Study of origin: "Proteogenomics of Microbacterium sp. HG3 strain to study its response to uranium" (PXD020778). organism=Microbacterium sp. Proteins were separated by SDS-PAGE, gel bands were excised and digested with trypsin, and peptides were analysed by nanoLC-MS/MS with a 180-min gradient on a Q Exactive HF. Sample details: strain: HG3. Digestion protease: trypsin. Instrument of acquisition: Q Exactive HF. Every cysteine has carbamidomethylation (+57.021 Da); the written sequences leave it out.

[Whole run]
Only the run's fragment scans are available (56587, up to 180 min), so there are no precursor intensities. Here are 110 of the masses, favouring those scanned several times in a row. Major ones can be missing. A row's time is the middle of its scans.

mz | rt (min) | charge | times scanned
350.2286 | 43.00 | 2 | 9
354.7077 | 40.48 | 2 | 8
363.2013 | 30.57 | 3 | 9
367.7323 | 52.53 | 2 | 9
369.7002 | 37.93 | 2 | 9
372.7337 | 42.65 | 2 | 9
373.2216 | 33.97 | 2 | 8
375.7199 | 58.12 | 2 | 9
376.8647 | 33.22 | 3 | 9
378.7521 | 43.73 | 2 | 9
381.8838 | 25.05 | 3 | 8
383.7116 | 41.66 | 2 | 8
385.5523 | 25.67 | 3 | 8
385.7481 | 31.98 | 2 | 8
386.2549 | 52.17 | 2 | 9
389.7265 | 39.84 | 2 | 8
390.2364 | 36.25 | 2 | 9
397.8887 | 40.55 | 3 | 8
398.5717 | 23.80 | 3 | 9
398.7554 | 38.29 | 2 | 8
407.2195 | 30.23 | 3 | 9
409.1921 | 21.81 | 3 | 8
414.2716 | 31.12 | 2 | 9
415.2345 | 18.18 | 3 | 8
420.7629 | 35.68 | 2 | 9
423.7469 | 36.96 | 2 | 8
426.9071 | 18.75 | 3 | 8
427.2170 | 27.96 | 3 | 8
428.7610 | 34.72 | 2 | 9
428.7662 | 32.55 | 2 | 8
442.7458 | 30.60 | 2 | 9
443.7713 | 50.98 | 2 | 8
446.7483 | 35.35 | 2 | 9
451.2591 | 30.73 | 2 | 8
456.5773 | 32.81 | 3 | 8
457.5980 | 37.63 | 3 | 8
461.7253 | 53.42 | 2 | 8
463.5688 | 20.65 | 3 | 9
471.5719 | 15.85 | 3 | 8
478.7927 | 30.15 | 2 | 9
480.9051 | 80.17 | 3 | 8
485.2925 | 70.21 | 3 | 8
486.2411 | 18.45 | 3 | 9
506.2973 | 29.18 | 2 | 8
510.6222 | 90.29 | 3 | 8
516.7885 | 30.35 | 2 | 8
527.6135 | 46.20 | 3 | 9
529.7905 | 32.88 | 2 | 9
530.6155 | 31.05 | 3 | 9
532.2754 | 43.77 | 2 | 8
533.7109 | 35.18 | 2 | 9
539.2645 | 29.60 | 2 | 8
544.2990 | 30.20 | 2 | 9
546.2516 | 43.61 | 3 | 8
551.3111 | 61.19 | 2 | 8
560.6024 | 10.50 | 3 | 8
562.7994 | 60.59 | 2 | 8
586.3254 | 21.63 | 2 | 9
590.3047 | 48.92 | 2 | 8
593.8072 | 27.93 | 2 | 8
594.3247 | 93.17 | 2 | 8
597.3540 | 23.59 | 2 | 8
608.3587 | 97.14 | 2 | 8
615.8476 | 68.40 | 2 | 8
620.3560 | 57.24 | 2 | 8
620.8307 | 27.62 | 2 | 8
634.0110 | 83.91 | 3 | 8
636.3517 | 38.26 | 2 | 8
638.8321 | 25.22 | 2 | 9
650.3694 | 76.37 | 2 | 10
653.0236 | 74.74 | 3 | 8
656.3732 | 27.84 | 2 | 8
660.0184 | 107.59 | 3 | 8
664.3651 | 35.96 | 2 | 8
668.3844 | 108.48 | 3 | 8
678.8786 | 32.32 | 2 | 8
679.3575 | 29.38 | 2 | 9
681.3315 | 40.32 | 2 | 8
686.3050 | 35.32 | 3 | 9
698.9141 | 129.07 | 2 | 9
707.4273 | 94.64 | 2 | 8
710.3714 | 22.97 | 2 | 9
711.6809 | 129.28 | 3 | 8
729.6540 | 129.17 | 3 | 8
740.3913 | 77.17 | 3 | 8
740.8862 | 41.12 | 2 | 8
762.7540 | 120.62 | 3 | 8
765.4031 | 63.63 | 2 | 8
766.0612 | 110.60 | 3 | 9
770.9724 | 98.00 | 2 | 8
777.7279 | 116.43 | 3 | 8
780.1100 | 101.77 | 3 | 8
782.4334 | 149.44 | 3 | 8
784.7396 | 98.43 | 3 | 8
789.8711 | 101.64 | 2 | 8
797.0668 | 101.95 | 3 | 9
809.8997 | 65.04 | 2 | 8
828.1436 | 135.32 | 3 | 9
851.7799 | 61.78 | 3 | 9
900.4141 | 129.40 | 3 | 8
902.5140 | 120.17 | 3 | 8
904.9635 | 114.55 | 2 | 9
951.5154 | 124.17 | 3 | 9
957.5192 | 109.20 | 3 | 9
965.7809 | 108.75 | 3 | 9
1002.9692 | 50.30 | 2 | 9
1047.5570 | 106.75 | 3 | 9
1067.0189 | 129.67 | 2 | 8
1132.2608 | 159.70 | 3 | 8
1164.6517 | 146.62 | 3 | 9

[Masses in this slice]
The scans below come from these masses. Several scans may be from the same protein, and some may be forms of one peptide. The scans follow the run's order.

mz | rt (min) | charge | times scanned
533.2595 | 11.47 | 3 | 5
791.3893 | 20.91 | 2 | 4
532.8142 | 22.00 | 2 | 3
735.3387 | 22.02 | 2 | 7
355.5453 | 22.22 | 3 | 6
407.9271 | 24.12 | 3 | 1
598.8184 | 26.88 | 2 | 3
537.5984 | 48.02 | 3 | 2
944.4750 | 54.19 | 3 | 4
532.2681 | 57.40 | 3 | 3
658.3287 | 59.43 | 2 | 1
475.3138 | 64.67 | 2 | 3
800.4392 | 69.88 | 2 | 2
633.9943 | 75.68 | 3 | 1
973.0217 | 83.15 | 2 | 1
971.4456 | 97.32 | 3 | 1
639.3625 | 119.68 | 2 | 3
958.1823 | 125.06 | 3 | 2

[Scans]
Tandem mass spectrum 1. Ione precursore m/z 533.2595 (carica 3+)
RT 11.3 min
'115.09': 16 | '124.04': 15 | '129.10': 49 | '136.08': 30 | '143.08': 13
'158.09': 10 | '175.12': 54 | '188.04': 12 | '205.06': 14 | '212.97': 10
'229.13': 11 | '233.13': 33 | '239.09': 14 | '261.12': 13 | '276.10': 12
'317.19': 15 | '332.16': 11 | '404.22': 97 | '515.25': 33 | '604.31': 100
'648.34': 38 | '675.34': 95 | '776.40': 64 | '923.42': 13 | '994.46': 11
Peak identities: 175.12 -> y(1) +R | 404.22 -> y(4) +SAA | 604.31 -> y(6) +AE | 675.34 -> y(7) +A | 648.34 -> b(6) | 776.40 -> b(8) +AG | 923.42 -> b(9) +M(+15.99) | 994.46 -> b(10) +A | 158.09 -> y(1)-NH3 | 229.13 -> y(2)-NH3 | 515.25 -> y(5)-H2O | 115.09 -> int AA-CO | 143.08 -> int AA | 205.06 -> int GM(+15.99) | 233.13 -> int PY-CO | 261.12 -> int PY | 276.10 -> int AGM(+15.99) | 136.08 -> Imm-Y
Proposed sequence: KSTPYAAGM(+15.99)AAESAAR, probability 0.90
Source protein: 30S ribosomal protein S11 (rpsK, A0ACD4B3U1, Microbacterium maritypicum)

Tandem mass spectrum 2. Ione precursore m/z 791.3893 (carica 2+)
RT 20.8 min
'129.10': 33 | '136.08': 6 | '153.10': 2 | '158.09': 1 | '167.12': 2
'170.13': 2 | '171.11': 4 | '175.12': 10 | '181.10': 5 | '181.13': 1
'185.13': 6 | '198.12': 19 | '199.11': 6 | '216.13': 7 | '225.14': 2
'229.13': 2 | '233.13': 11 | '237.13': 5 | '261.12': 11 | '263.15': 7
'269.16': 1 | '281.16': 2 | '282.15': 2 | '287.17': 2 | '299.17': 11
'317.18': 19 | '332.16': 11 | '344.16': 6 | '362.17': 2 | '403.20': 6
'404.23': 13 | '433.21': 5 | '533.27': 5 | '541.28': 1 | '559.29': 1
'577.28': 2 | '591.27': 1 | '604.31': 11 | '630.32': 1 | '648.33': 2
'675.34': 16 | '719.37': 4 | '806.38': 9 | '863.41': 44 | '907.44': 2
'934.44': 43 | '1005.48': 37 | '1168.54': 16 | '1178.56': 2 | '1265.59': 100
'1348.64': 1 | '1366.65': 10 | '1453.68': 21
Against scan 1, the neutral mass is about 15.99 Da lighter. Recurring here: that scan's b(6), y(1), y(4), y(6) and y(7). Shifted by that mass: scan 1's b(9) to 907.44.
Peak identities: 175.12 -> y(1) +R | 404.23 -> y(4) +SAA | 533.27 -> y(5) +E | 604.31 -> y(6) +A | 675.34 -> y(7) +A | 806.38 -> y(8) +M | 863.41 -> y(9) +G | 934.44 -> y(10) +A | 1005.48 -> y(11) +A | 1168.54 -> y(12) +Y | 1366.65 -> y(14) +TP | 1453.68 -> y(15) +S | 216.13 -> b(2) +KS | 317.18 -> b(3) +T | 648.33 -> b(6) +PYA | 719.37 -> b(7) +A | 907.44 -> b(9) +GM | 1178.56 -> b(12) +AAE | 1265.59 -> b(13) +S | 158.09 -> y(1)-NH3 | 229.13 -> y(2)-NH3 | 1348.64 -> y(14)-H2O | 198.12 -> b(2)-H2O | 199.11 -> b(2)-NH3 | 299.17 -> b(3)-H2O | 559.29 -> b(5)-H2O | 630.32 -> b(6)-H2O | 233.13 -> int PY-CO | 261.12 -> int PY | 332.16 -> int PYA | 344.16 -> int TPY-H2O | 362.17 -> int TPY | 403.20 -> int PYAA | 433.21 -> int TPYA | 136.08 -> Imm-Y
Proposed sequence: KSTPYAAGMAAESAAR, probability 0.99
Source protein: 30S ribosomal protein S11 (rpsK, A0ACD4B3U1, Microbacterium maritypicum)

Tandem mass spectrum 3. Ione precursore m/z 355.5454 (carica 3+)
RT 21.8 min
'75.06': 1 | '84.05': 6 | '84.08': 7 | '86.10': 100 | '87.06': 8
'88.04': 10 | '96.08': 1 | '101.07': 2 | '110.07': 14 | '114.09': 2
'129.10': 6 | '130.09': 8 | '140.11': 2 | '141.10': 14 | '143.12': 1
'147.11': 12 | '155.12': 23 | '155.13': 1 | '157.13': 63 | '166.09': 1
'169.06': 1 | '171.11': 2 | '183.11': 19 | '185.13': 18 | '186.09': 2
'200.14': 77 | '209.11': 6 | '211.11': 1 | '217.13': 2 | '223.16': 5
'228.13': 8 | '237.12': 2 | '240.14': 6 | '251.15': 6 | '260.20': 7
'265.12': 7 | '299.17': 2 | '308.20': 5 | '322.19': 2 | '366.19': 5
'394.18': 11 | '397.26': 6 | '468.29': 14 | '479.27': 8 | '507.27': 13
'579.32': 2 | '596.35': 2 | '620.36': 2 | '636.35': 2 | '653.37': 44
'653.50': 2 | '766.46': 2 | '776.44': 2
Peak identities: 147.11 -> y(1) +K | 260.20 -> y(2) +I | 397.26 -> y(3) +H | 468.29 -> y(4) +A | 596.35 -> y(5) +Q | 653.37 -> y(6) +G | 766.46 -> y(7) +L | 228.13 -> b(2) +NI | 299.17 -> b(3) +A | 129.10 -> y(1)-H2O | 130.09 -> y(1)-NH3 | 636.35 -> y(6)-NH3 | 211.11 -> b(2)-NH3 | 579.32 -> b(6)-H2O | 87.06 -> a(1) | 200.14 -> a(2) | 143.12 -> int LG-CO | 157.13 -> int IA-CO | 171.11 -> int LG | 185.13 -> int IA | 186.09 -> int GQ | 209.11 -> int AH | 223.16 -> int HI-CO | 251.15 -> int HI | 322.19 -> int AHI | 394.18 -> int GQAH | 84.05 -> Imm-Q-NH3 | 84.08 -> Imm-K-NH3 | 86.10 -> Imm-L/I | 101.07 -> Imm-Q | 110.07 -> Imm-H
Proposed sequence: NIALGQAHIK, probability 0.99
Source protein: 30S ribosomal protein S11 (rpsK, A0ACD4B3U1, Microbacterium maritypicum)

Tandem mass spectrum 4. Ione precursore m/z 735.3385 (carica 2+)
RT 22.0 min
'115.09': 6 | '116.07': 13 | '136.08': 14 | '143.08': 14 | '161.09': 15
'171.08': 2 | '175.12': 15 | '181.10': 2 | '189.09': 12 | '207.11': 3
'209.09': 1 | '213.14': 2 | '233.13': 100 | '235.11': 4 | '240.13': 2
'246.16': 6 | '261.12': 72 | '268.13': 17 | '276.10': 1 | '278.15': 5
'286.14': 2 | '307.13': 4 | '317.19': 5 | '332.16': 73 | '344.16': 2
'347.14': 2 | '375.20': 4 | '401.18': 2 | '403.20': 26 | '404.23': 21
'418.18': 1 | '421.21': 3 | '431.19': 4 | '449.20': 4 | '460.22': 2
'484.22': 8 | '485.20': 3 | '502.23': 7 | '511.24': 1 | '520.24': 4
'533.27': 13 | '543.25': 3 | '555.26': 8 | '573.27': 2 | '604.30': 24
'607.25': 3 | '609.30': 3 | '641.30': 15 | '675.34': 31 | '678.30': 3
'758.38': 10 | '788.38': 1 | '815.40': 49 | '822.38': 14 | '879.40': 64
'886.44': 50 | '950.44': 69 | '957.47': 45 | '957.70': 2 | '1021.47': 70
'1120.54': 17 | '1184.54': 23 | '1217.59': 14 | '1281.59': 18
Compared with scan 1, this peptide measures about 128.09 Da lighter. The peaks in common include scan 1's y(1), y(4), y(6) and y(7). Moved by the same mass: that scan's b(6) to 520.24 (b(5) here).
Peak identities: 175.12 -> y(1) +R | 246.16 -> y(2) +A | 317.19 -> y(3) +A | 404.23 -> y(4) +S | 533.27 -> y(5) +E | 604.30 -> y(6) +A | 675.34 -> y(7) +A | 822.38 -> y(8) +M(+15.99) | 879.40 -> y(9) +G | 950.44 -> y(10) +A | 1021.47 -> y(11) +A | 511.24 -> y(11)++ | 1184.54 -> y(12) +Y | 1281.59 -> y(13) +P | 641.30 -> y(13)++ | 189.09 -> b(2) +ST | 286.14 -> b(3) +P | 449.20 -> b(4) +Y | 520.24 -> b(5) +A | 758.38 -> y(8)-CH4SO | 815.40 -> y(9)-CH4SO | 886.44 -> y(10)-CH4SO | 957.47 -> y(11)-CH4SO | 1120.54 -> y(12)-CH4SO | 1217.59 -> y(13)-CH4SO | 609.30 -> y(13)-CH4SO++ | 171.08 -> b(2)-H2O | 268.13 -> b(3)-H2O | 431.19 -> b(4)-H2O | 502.23 -> b(5)-H2O | 573.27 -> b(6)-H2O | 161.09 -> a(2) | 421.21 -> a(4) | 115.09 -> int AA-CO | 143.08 -> int AA | 207.11 -> int YA-CO | 233.13 -> int PY-CO | 235.11 -> int YA | 261.12 -> int PY | 276.10 -> int AGM(+15.99) | 332.16 -> int PYA | 347.14 -> int AAGM(+15.99) | 403.20 -> int PYAA | 460.22 -> int PYAAG | 607.25 -> int PYAAGM(+15.99) | 136.08 -> Imm-Y
Proposed sequence: STPYAAGM(+15.99)AAESAAR, probability 0.99
Source protein: 30S ribosomal protein S11 (rpsK, A0ACD4B3U1, Microbacterium maritypicum)

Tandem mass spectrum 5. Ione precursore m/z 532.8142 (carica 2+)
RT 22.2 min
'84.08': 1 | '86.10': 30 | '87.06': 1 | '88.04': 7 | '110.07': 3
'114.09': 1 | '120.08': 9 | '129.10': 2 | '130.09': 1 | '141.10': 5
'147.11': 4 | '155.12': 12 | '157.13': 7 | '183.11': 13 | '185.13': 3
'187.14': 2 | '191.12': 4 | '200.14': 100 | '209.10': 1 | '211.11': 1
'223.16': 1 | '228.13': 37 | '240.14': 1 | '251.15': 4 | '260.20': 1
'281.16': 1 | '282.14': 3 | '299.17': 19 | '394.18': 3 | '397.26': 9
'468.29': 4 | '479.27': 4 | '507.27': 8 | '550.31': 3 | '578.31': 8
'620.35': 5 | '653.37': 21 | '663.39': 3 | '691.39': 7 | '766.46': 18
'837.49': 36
The same neutral mass as scan 3, in a different charge state and at about the same time. The peaks in common include that scan's b(2), b(3), y(1), y(2), y(3), y(4), y(6) and y(7).
Peak identities: 147.11 -> y(1) +K | 260.20 -> y(2) +I | 397.26 -> y(3) +H | 468.29 -> y(4) +A | 653.37 -> y(6) +GQ | 766.46 -> y(7) +L | 837.49 -> y(8) +A | 228.13 -> b(2) +NI | 299.17 -> b(3) +A | 129.10 -> y(1)-H2O | 130.09 -> y(1)-NH3 | 211.11 -> b(2)-NH3 | 281.16 -> b(3)-H2O | 282.14 -> b(3)-NH3 | 87.06 -> a(1) | 200.14 -> a(2) | 157.13 -> int IA-CO | 185.13 -> int IA | 209.10 -> int AH | 223.16 -> int HI-CO | 251.15 -> int HI | 394.18 -> int GQAH | 84.08 -> Imm-K-NH3 | 86.10 -> Imm-L/I | 110.07 -> Imm-H
Proposed sequence: NIALGQAHIK, probability 0.99
Source protein: 30S ribosomal protein S11 (rpsK, A0ACD4B3U1, Microbacterium maritypicum)

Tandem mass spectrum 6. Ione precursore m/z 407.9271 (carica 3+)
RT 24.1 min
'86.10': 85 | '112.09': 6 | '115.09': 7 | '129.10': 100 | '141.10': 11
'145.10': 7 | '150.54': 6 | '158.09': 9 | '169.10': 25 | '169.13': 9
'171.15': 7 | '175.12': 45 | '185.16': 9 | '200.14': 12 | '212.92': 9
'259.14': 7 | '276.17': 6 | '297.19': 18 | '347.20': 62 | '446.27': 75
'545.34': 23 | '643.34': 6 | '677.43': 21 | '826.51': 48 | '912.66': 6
Peak identities: 175.12 -> y(1) +R | 276.17 -> y(2) +T | 347.20 -> y(3) +A | 446.27 -> y(4) +V | 545.34 -> y(5) +V | 826.51 -> y(8) +PAL | 677.43 -> b(7) | 158.09 -> y(1)-NH3 | 259.14 -> y(2)-NH3 | 169.13 -> a(2) | 141.10 -> int PA-CO | 169.10 -> int PA | 200.14 -> int AK | 297.19 -> int PAK | 86.10 -> Imm-L/I | 112.09 -> Imm-R-NH3
Proposed sequence: VPAKPALVVATR, probability 0.99

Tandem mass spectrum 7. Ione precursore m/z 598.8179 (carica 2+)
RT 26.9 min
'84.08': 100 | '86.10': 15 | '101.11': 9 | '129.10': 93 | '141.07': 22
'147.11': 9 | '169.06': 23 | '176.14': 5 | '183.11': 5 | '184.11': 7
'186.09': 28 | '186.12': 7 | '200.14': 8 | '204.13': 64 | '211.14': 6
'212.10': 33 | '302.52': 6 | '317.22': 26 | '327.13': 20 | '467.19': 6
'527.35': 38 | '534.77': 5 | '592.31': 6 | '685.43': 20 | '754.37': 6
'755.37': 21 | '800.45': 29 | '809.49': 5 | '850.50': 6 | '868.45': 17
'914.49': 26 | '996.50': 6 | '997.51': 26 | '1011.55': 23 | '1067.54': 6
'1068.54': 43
Peak identities: 147.11 -> y(1) +K | 204.13 -> y(2) +G | 317.22 -> y(3) +I | 527.35 -> y(5) +PL | 685.43 -> y(7) +GT | 800.45 -> y(8) +D | 914.49 -> y(9) +N | 1011.55 -> y(10) +P | 186.09 -> b(2) +AN | 129.10 -> y(1)-H2O | 186.12 -> y(2)-H2O | 169.06 -> b(2)-NH3 | 327.13 -> int PND | 84.08 -> Imm-K-NH3 | 86.10 -> Imm-L/I | 101.11 -> Imm-K
Proposed sequence: ANPNDGTPLIGK, probability 0.99
Source protein: a variant or close relative of Transglycosylase domain-containing protein (PWF71_13060, A0AAJ5V9S9, Microbacterium maritypicum)

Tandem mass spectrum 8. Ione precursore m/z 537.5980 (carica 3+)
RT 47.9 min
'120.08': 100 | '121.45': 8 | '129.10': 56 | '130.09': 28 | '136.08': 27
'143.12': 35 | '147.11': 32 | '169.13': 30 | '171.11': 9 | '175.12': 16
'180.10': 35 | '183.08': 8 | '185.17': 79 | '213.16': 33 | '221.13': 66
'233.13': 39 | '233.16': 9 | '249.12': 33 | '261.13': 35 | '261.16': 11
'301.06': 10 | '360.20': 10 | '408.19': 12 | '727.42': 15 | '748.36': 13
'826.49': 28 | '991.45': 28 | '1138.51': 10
Peak identities: 147.11 -> y(1) +K | 748.36 -> y(7) | 991.45 -> y(10) +GAD | 1138.51 -> y(11) +F | 213.16 -> b(2) +VL | 360.20 -> b(3) +M(+15.99) | 129.10 -> y(1)-H2O | 130.09 -> y(1)-NH3 | 185.17 -> a(2) | 233.13 -> int LM(+15.99)-CO | 261.13 -> int LM(+15.99) | 408.19 -> int M(+15.99)LF | 120.08 -> Imm-F
Proposed sequence: VLM(+15.99)LFGADGDRDASK, probability 0.90
Source protein: UDP-N-acetylmuramoyl-L-alanyl-D-glutamate--2, 6-diaminopimelate ligase (NMQ05_10660, A0ACD4B1X1, Microbacterium maritypicum)

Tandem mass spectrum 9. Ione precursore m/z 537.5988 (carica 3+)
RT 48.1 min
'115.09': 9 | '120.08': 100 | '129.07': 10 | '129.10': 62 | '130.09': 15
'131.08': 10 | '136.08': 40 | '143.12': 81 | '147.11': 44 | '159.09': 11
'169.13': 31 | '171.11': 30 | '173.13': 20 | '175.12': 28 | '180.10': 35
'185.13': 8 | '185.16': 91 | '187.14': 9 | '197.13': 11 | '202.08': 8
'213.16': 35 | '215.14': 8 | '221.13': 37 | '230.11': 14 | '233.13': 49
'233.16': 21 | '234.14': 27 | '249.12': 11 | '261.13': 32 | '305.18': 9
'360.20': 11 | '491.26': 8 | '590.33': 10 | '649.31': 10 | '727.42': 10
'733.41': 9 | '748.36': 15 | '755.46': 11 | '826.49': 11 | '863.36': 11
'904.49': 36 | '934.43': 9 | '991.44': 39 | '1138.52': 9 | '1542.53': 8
The same precursor as scan 8 and at about the same time. Shared peaks include that scan's b(2), b(3), y(1), y(7), y(10) and y(11).
Peak identities: 147.11 -> y(1) +K | 234.14 -> y(2) +S | 305.18 -> y(3) +A | 748.36 -> y(7) | 934.43 -> y(9) +AD | 991.44 -> y(10) +G | 1138.52 -> y(11) +F | 213.16 -> b(2) +VL | 360.20 -> b(3) +M(+15.99) | 129.10 -> y(1)-H2O | 130.09 -> y(1)-NH3 | 185.16 -> a(2) | 120.08 -> Imm-F
Proposed sequence: VLM(+15.99)LFGADGDRDASK, probability 0.99
Source protein: UDP-N-acetylmuramoyl-L-alanyl-D-glutamate--2, 6-diaminopimelate ligase (NMQ05_10660, A0ACD4B1X1, Microbacterium maritypicum)

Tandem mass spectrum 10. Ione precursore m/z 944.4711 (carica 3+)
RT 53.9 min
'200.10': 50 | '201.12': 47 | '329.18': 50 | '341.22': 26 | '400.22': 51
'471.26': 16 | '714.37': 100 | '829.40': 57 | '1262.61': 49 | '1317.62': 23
Peak identities: 341.22 -> y(3) +PPK | 714.37 -> y(6) +GCR | 829.40 -> y(7) +N(+0.98) | 1262.61 -> y(11) | 201.12 -> b(2) +SL | 329.18 -> b(3) +Q | 400.22 -> b(4) +A | 471.26 -> b(5) +A | 200.10 -> int QA
Proposed sequence: SLQAAGLEVGSIQDVTPQAHN(+0.98)GCRPPK, probability 0.90
Source protein: 30S ribosomal protein S11 (rpsK, A0ACD4B3U1, Microbacterium maritypicum)

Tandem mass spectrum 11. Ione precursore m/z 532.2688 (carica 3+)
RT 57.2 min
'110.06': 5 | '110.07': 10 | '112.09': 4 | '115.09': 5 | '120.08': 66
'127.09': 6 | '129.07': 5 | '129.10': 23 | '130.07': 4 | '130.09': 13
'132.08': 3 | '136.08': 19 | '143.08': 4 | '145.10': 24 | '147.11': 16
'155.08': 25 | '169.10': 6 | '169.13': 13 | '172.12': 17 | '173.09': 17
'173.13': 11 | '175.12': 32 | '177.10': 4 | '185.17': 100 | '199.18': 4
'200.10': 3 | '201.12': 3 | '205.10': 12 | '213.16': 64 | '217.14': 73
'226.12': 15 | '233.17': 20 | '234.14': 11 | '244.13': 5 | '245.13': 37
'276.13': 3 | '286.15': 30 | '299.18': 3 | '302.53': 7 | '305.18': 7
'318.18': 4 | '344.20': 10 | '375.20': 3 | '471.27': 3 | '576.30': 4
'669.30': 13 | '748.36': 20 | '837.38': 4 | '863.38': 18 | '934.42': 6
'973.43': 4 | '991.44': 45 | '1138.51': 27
Relative to scan 8, this peptide measures about 15.99 Da lighter. Shared peaks include that scan's b(2), y(1), y(7), y(10) and y(11). Shifted by that mass: scan 8's b(3) to 344.20.
Peak identities: 147.11 -> y(1) +K | 234.14 -> y(2) +S | 305.18 -> y(3) +A | 576.30 -> y(5) +RD | 748.36 -> y(7) +GD | 863.38 -> y(8) +D | 934.42 -> y(9) +A | 991.44 -> y(10) +G | 1138.51 -> y(11) +F | 213.16 -> b(2) +VL | 344.20 -> b(3) +M | 129.10 -> y(1)-H2O | 130.09 -> y(1)-NH3 | 973.43 -> y(10)-H2O | 185.17 -> a(2) | 129.07 -> int GA | 177.10 -> int FG-CO | 205.10 -> int FG | 217.14 -> int LM-CO | 245.13 -> int LM | 276.13 -> int FGA | 318.18 -> int LFG | 112.09 -> Imm-R-NH3 | 120.08 -> Imm-F
Proposed sequence: VLMLFGADGDRDASK, probability 0.99
Source protein: UDP-N-acetylmuramoyl-L-alanyl-D-glutamate--2, 6-diaminopimelate ligase (NMQ05_10660, A0ACD4B1X1, Microbacterium maritypicum)

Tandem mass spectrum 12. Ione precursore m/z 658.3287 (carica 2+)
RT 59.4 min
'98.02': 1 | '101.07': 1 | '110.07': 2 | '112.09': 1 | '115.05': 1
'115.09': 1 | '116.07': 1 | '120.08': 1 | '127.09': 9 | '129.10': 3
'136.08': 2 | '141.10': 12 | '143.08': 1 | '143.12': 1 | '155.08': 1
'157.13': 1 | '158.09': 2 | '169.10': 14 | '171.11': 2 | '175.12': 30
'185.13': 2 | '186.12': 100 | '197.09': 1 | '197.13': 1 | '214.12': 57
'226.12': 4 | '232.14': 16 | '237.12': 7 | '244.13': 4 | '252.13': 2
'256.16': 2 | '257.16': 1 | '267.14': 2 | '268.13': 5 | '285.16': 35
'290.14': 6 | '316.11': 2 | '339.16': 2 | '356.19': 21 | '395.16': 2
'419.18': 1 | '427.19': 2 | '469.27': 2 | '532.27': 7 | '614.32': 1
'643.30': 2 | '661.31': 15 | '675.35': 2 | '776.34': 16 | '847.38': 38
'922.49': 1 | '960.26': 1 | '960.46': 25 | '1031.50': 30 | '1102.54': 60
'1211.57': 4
Peak identities: 175.12 -> y(1) +R | 290.14 -> y(2) +D | 419.18 -> y(3) +E | 532.27 -> y(4) +I | 661.31 -> y(5) +E | 776.34 -> y(6) +D | 847.38 -> y(7) +A | 960.46 -> y(8) +I | 1031.50 -> y(9) +A | 1102.54 -> y(10) +A | 214.12 -> b(2) +NV | 285.16 -> b(3) +A | 356.19 -> b(4) +A | 469.27 -> b(5) +I | 158.09 -> y(1)-NH3 | 643.30 -> y(5)-H2O | 197.09 -> b(2)-NH3 | 267.14 -> b(3)-H2O | 268.13 -> b(3)-NH3 | 339.16 -> b(4)-NH3 | 186.12 -> a(2) | 257.16 -> a(3) | 115.09 -> int AA-CO | 143.08 -> int AA | 143.12 -> int VA-CO | 157.13 -> int AI-CO | 171.11 -> int VA | 185.13 -> int AI | 256.16 -> int AAI | 316.11 -> int ADE | 112.09 -> Imm-R-NH3
Proposed sequence: NVAAIADEIEDR, probability 0.99
Source protein: Ribosomal silencing factor RsfS (rsfS, A0AAD4A045, Microbacterium maritypicum)

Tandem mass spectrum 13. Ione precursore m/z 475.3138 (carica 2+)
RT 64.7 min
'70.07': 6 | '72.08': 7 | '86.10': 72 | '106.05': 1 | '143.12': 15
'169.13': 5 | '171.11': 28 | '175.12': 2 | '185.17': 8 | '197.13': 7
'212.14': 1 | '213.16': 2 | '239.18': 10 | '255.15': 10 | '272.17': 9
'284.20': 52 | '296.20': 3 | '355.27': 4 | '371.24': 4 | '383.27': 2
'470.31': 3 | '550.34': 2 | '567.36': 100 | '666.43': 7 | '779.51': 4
Peak identities: 175.12 -> y(1) +R | 272.17 -> y(2) +P | 371.24 -> y(3) +V | 470.31 -> y(4) +V | 567.36 -> y(5) +P | 666.43 -> y(6) +V | 779.51 -> y(7) +L | 171.11 -> b(2) +GL | 284.20 -> b(3) +L | 383.27 -> b(4) +V | 255.15 -> y(2)-NH3 | 550.34 -> y(5)-NH3 | 143.12 -> a(2) | 355.27 -> a(4) | 169.13 -> int VP-CO | 185.17 -> int LV-CO | 197.13 -> int VP | 213.16 -> int LV | 296.20 -> int VPV | 70.07 -> Imm-P | 72.08 -> Imm-V | 86.10 -> Imm-L/I
Proposed sequence: GLLVPVVPR, probability 0.99

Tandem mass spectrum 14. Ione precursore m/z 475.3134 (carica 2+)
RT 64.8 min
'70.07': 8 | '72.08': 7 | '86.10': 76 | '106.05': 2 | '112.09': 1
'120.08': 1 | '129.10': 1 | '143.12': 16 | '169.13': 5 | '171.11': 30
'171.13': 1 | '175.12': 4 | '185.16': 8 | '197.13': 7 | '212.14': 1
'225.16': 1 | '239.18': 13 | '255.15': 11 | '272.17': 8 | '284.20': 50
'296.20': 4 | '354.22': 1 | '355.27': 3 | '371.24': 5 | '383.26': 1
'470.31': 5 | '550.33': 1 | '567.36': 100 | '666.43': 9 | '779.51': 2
The same precursor as scan 13 and at about the same time. Recurring here: that scan's b(4), y(1), y(2), y(3), y(4), y(5), y(6) and y(7).
Peak identities: 175.12 -> y(1) +R | 272.17 -> y(2) +P | 371.24 -> y(3) +V | 470.31 -> y(4) +V | 567.36 -> y(5) +P | 666.43 -> y(6) +V | 779.51 -> y(7) +L | 171.11 -> b(2) +GL | 284.20 -> b(3) +L | 383.26 -> b(4) +V | 255.15 -> y(2)-NH3 | 354.22 -> y(3)-NH3 | 550.33 -> y(5)-NH3 | 143.12 -> a(2) | 355.27 -> a(4) | 169.13 -> int VP-CO | 197.13 -> int VP | 296.20 -> int VPV | 70.07 -> Imm-P | 72.08 -> Imm-V | 86.10 -> Imm-L/I | 112.09 -> Imm-R-NH3
Proposed sequence: GLLVPVVPR, probability 0.99

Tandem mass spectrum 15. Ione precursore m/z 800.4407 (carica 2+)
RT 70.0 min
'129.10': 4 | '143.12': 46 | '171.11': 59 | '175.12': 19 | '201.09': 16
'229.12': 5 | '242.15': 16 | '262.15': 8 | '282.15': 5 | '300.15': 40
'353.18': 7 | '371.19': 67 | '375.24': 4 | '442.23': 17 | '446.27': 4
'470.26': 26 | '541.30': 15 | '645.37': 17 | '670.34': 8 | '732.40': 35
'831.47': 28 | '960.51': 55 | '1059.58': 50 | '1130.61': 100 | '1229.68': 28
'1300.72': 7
Peak identities: 175.12 -> y(1) +R | 262.15 -> y(2) +S | 375.24 -> y(3) +L | 446.27 -> y(4) +A | 645.37 -> y(6) +AQ | 732.40 -> y(7) +S | 831.47 -> y(8) +V | 960.51 -> y(9) +E | 1059.58 -> y(10) +V | 1130.61 -> y(11) +A | 1229.68 -> y(12) +V | 1300.72 -> y(13) +A | 171.11 -> b(2) +AV | 300.15 -> b(3) +E | 371.19 -> b(4) +A | 470.26 -> b(5) +V | 541.30 -> b(6) +A | 282.15 -> b(3)-H2O | 353.18 -> b(4)-H2O | 143.12 -> a(2) | 201.09 -> int EA | 229.12 -> int VE | 242.15 -> int AVA
Proposed sequence: AVEAVAVEVSAQALSR, probability 0.99
Source protein: UDP-N-acetylmuramoyl-L-alanyl-D-glutamate--2, 6-diaminopimelate ligase (NMQ05_10660, A0ACD4B1X1, Microbacterium maritypicum)

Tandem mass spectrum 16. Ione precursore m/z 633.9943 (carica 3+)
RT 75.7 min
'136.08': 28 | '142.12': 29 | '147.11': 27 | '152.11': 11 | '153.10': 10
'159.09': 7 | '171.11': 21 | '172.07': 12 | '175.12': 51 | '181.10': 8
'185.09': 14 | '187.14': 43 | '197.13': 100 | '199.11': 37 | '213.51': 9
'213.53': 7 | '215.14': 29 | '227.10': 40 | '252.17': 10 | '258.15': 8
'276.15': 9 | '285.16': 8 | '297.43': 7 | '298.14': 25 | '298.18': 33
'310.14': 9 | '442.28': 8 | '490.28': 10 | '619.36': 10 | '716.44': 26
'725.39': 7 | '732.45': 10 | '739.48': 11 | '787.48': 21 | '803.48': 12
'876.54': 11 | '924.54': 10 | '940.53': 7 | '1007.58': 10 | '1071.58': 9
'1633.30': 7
Peak identities: 175.12 -> y(1) +R | 490.28 -> y(4) +ALM | 716.44 -> y(6) +LL | 787.48 -> y(7) +A | 924.54 -> y(8) +H | 1071.58 -> y(9) +M(+15.99) | 215.14 -> b(2) +LT | 1007.58 -> y(9)-CH4SO | 197.13 -> b(2)-H2O | 298.18 -> b(3)-H2O | 187.14 -> a(2) | 171.11 -> int TP-CO | 181.10 -> int TP-H2O | 199.11 -> int TP | 227.10 -> int PE | 298.14 -> int PEA
Proposed sequence: LTTPEASEM(+15.99)HALLALMR, probability 0.90
Source protein: UDP-N-acetylmuramoyl-L-alanyl-D-glutamate--2, 6-diaminopimelate ligase (NMQ05_10660, A0ACD4B1X1, Microbacterium maritypicum)

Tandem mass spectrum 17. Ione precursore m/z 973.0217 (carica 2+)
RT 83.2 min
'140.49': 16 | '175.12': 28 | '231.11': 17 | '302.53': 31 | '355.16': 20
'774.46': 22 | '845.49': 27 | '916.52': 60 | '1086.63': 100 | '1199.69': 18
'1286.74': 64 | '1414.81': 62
Peak identities: 175.12 -> y(1) +R | 845.49 -> y(8) | 916.52 -> y(9) +A | 1086.63 -> y(11) +GL | 1286.74 -> y(13) +SL | 1414.81 -> y(14) +Q
Proposed sequence: STDAGVQSLGLAATIQGISR, probability 0.90

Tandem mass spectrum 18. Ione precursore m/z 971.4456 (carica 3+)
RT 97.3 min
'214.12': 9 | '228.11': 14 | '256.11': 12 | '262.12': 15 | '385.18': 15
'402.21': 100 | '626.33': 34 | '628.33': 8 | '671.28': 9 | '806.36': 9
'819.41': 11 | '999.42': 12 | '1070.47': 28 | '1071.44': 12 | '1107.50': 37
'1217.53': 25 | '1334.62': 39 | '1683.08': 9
Peak identities: no ion series assigned
Proposed sequence: not identified

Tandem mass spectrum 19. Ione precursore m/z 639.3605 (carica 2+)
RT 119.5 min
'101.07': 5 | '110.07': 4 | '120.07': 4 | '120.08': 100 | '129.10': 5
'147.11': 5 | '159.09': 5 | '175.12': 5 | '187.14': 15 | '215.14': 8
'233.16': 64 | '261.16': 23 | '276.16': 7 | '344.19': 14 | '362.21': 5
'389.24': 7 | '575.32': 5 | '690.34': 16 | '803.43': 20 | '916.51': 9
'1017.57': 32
Peak identities: 147.11 -> y(1) +K | 276.16 -> y(2) +E | 389.24 -> y(3) +L | 575.32 -> y(4) +W | 690.34 -> y(5) +D | 803.43 -> y(6) +I | 916.51 -> y(7) +L | 1017.57 -> y(8) +T | 261.16 -> b(2) +LF | 362.21 -> b(3) +T | 129.10 -> y(1)-H2O | 344.19 -> b(3)-H2O | 233.16 -> a(2) | 187.14 -> int TL-CO | 215.14 -> int TL | 120.08 -> Imm-F | 159.09 -> Imm-W
Proposed sequence: LFTLIDWLEK, probability 0.99
Source protein: Transglycosylase domain-containing protein (PWF71_13060, A0AAJ5V9S9, Microbacterium maritypicum)

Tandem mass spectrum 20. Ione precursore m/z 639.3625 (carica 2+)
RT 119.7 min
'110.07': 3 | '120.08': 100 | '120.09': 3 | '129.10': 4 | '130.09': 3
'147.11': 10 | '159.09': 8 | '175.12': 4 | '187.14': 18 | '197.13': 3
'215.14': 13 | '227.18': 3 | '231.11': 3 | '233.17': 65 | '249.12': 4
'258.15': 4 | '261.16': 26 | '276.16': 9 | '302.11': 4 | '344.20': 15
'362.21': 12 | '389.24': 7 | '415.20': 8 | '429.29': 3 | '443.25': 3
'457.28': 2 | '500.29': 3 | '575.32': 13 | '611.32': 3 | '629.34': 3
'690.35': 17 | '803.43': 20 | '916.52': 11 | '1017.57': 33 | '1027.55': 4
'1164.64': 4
Same precursor as scan 19 and at about the same time. Shared peaks include scan 19's y(1), y(2), y(3), y(4), y(5), y(6), y(7) and y(8).
Peak identities: 147.11 -> y(1) +K | 276.16 -> y(2) +E | 389.24 -> y(3) +L | 575.32 -> y(4) +W | 690.35 -> y(5) +D | 803.43 -> y(6) +I | 916.52 -> y(7) +L | 1017.57 -> y(8) +T | 1164.64 -> y(9) +F | 261.16 -> b(2) +LF | 362.21 -> b(3) +T | 129.10 -> y(1)-H2O | 130.09 -> y(1)-NH3 | 258.15 -> y(2)-H2O | 344.20 -> b(3)-H2O | 457.28 -> b(4)-H2O | 233.17 -> a(2) | 187.14 -> int TL-CO | 197.13 -> int TL-H2O | 215.14 -> int TL | 227.18 -> int LI | 231.11 -> int FT-H2O | 249.12 -> int FT | 302.11 -> int DW | 415.20 -> int IDW | 443.25 -> int TLID | 120.08 -> Imm-F | 159.09 -> Imm-W
Proposed sequence: LFTLIDWLEK, probability 0.99
Source protein: Transglycosylase domain-containing protein (PWF71_13060, A0AAJ5V9S9, Microbacterium maritypicum)

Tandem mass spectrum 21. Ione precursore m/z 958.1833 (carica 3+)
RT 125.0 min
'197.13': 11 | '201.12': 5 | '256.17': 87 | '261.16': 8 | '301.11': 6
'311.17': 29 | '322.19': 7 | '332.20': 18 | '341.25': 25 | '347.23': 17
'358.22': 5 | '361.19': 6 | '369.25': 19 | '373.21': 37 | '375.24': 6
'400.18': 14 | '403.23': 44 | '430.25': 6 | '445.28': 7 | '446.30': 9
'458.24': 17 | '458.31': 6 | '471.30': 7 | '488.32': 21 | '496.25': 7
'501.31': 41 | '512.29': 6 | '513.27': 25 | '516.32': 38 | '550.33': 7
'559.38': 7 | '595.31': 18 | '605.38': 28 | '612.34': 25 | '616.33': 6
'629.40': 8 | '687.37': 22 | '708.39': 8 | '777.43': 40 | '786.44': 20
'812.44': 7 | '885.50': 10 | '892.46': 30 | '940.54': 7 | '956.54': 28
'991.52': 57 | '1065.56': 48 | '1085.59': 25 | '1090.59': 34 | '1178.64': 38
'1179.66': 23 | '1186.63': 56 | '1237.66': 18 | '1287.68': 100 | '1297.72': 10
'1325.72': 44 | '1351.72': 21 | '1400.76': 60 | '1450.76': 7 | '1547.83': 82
Peak identities: 322.19 -> y(2) +FR | 605.38 -> y(5) +GIL | 777.43 -> y(7) +GD | 892.46 -> y(8) +D | 991.52 -> y(9) +V | 1090.59 -> y(10) +V | 1237.66 -> y(11) +F | 1351.72 -> y(12) +N | 1450.76 -> y(13) +V | 1547.83 -> y(14) +P | 550.33 -> b(5) | 1065.56 -> b(10) | 1178.64 -> b(11) +I | 1325.72 -> b(12) +F | 1297.72 -> a(12) | 311.17 -> int PVN | 361.19 -> int VNF | 458.24 -> int FPVN
Proposed sequence: LVTHVGETIDIFPVNFVVDGDGILFR, probability 0.99

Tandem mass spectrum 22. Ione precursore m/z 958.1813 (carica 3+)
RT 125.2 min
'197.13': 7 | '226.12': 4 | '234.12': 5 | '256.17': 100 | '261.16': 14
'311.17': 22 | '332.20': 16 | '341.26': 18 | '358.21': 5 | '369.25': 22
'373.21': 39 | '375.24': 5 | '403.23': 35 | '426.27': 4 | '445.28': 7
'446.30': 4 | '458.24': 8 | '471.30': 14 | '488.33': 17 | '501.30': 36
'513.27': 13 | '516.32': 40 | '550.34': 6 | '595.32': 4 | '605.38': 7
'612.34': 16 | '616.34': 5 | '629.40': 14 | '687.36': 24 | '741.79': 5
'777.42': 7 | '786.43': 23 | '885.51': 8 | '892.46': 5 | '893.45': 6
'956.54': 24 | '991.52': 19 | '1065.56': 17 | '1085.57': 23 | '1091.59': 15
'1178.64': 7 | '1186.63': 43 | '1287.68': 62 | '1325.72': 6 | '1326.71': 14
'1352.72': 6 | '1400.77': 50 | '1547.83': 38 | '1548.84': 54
The same precursor as scan 21 and at about the same time. The peaks in common include that scan's b(10), b(11), b(12), y(5), y(7), y(8), y(9) and y(14).
Peak identities: 605.38 -> y(5) | 777.42 -> y(7) +GD | 892.46 -> y(8) +D | 991.52 -> y(9) +V | 1547.83 -> y(14) | 550.34 -> b(5) | 1065.56 -> b(10) | 1178.64 -> b(11) +I | 1325.72 -> b(12) +F | 1548.84 -> y(14) isotope
Proposed sequence: LVTHVGETIDIFPVNFVVDGDGILFR, probability 0.90

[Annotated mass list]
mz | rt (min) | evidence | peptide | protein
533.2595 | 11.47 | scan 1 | KSTPYAAGM(+15.99)AAESAAR | rpsK
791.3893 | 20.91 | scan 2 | KSTPYAAGMAAESAAR | rpsK
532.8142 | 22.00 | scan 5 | NIALGQAHIK | rpsK
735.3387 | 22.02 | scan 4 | STPYAAGM(+15.99)AAESAAR | rpsK
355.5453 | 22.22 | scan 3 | NIALGQAHIK | rpsK
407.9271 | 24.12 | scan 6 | VPAKPALVVATR | -
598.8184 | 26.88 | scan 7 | ANPNDGTPLIGK | a variant or close relative of Transglycosylase domain-containing protein (A0AAJ5V9S9)
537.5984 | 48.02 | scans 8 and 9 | VLM(+15.99)LFGADGDRDASK | UDP-N-acetylmuramoyl-L-alanyl-D-glutamate--2, 6-diaminopimelate ligase (A0ACD4B1X1)
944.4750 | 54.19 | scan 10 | SLQAAGLEVGSIQDVTPQAHN(+0.98)GCRPPK | rpsK
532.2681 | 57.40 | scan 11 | VLMLFGADGDRDASK | UDP-N-acetylmuramoyl-L-alanyl-D-glutamate--2, 6-diaminopimelate ligase (A0ACD4B1X1)
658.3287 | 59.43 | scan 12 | NVAAIADEIEDR | rsfS
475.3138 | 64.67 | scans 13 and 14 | GLLVPVVPR | -
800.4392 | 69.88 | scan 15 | AVEAVAVEVSAQALSR | UDP-N-acetylmuramoyl-L-alanyl-D-glutamate--2, 6-diaminopimelate ligase (A0ACD4B1X1)
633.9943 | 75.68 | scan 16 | LTTPEASEM(+15.99)HALLALMR | UDP-N-acetylmuramoyl-L-alanyl-D-glutamate--2, 6-diaminopimelate ligase (A0ACD4B1X1)
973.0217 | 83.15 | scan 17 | STDAGVQSLGLAATIQGISR | -
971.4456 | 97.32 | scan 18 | unknown | -
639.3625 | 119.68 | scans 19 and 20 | LFTLIDWLEK | Transglycosylase domain-containing protein (A0AAJ5V9S9)
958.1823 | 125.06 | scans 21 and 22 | LVTHVGETIDIFPVNFVVDGDGILFR | -

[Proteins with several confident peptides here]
- Scans 1, 2, 3, 4, 5 and 10: 4 peptides of 30S ribosomal protein S11 (rpsK, A0ACD4B3U1, Microbacterium maritypicum). These scans cover residues 18-27, 60-75 and 102-128 of its 132 residues.
- Scans 7, 19 and 20: 2 peptides of Transglycosylase domain-containing protein (PWF71_13060, A0AAJ5V9S9, Microbacterium maritypicum) or of its close relatives.
- Scans 8, 9, 11, 15 and 16: 3 peptides of UDP-N-acetylmuramoyl-L-alanyl-D-glutamate--2, 6-diaminopimelate ligase (NMQ05_10660, A0ACD4B1X1, Microbacterium maritypicum). These scans cover residues 176-192, 195-210 and 406-420 of its 540 residues.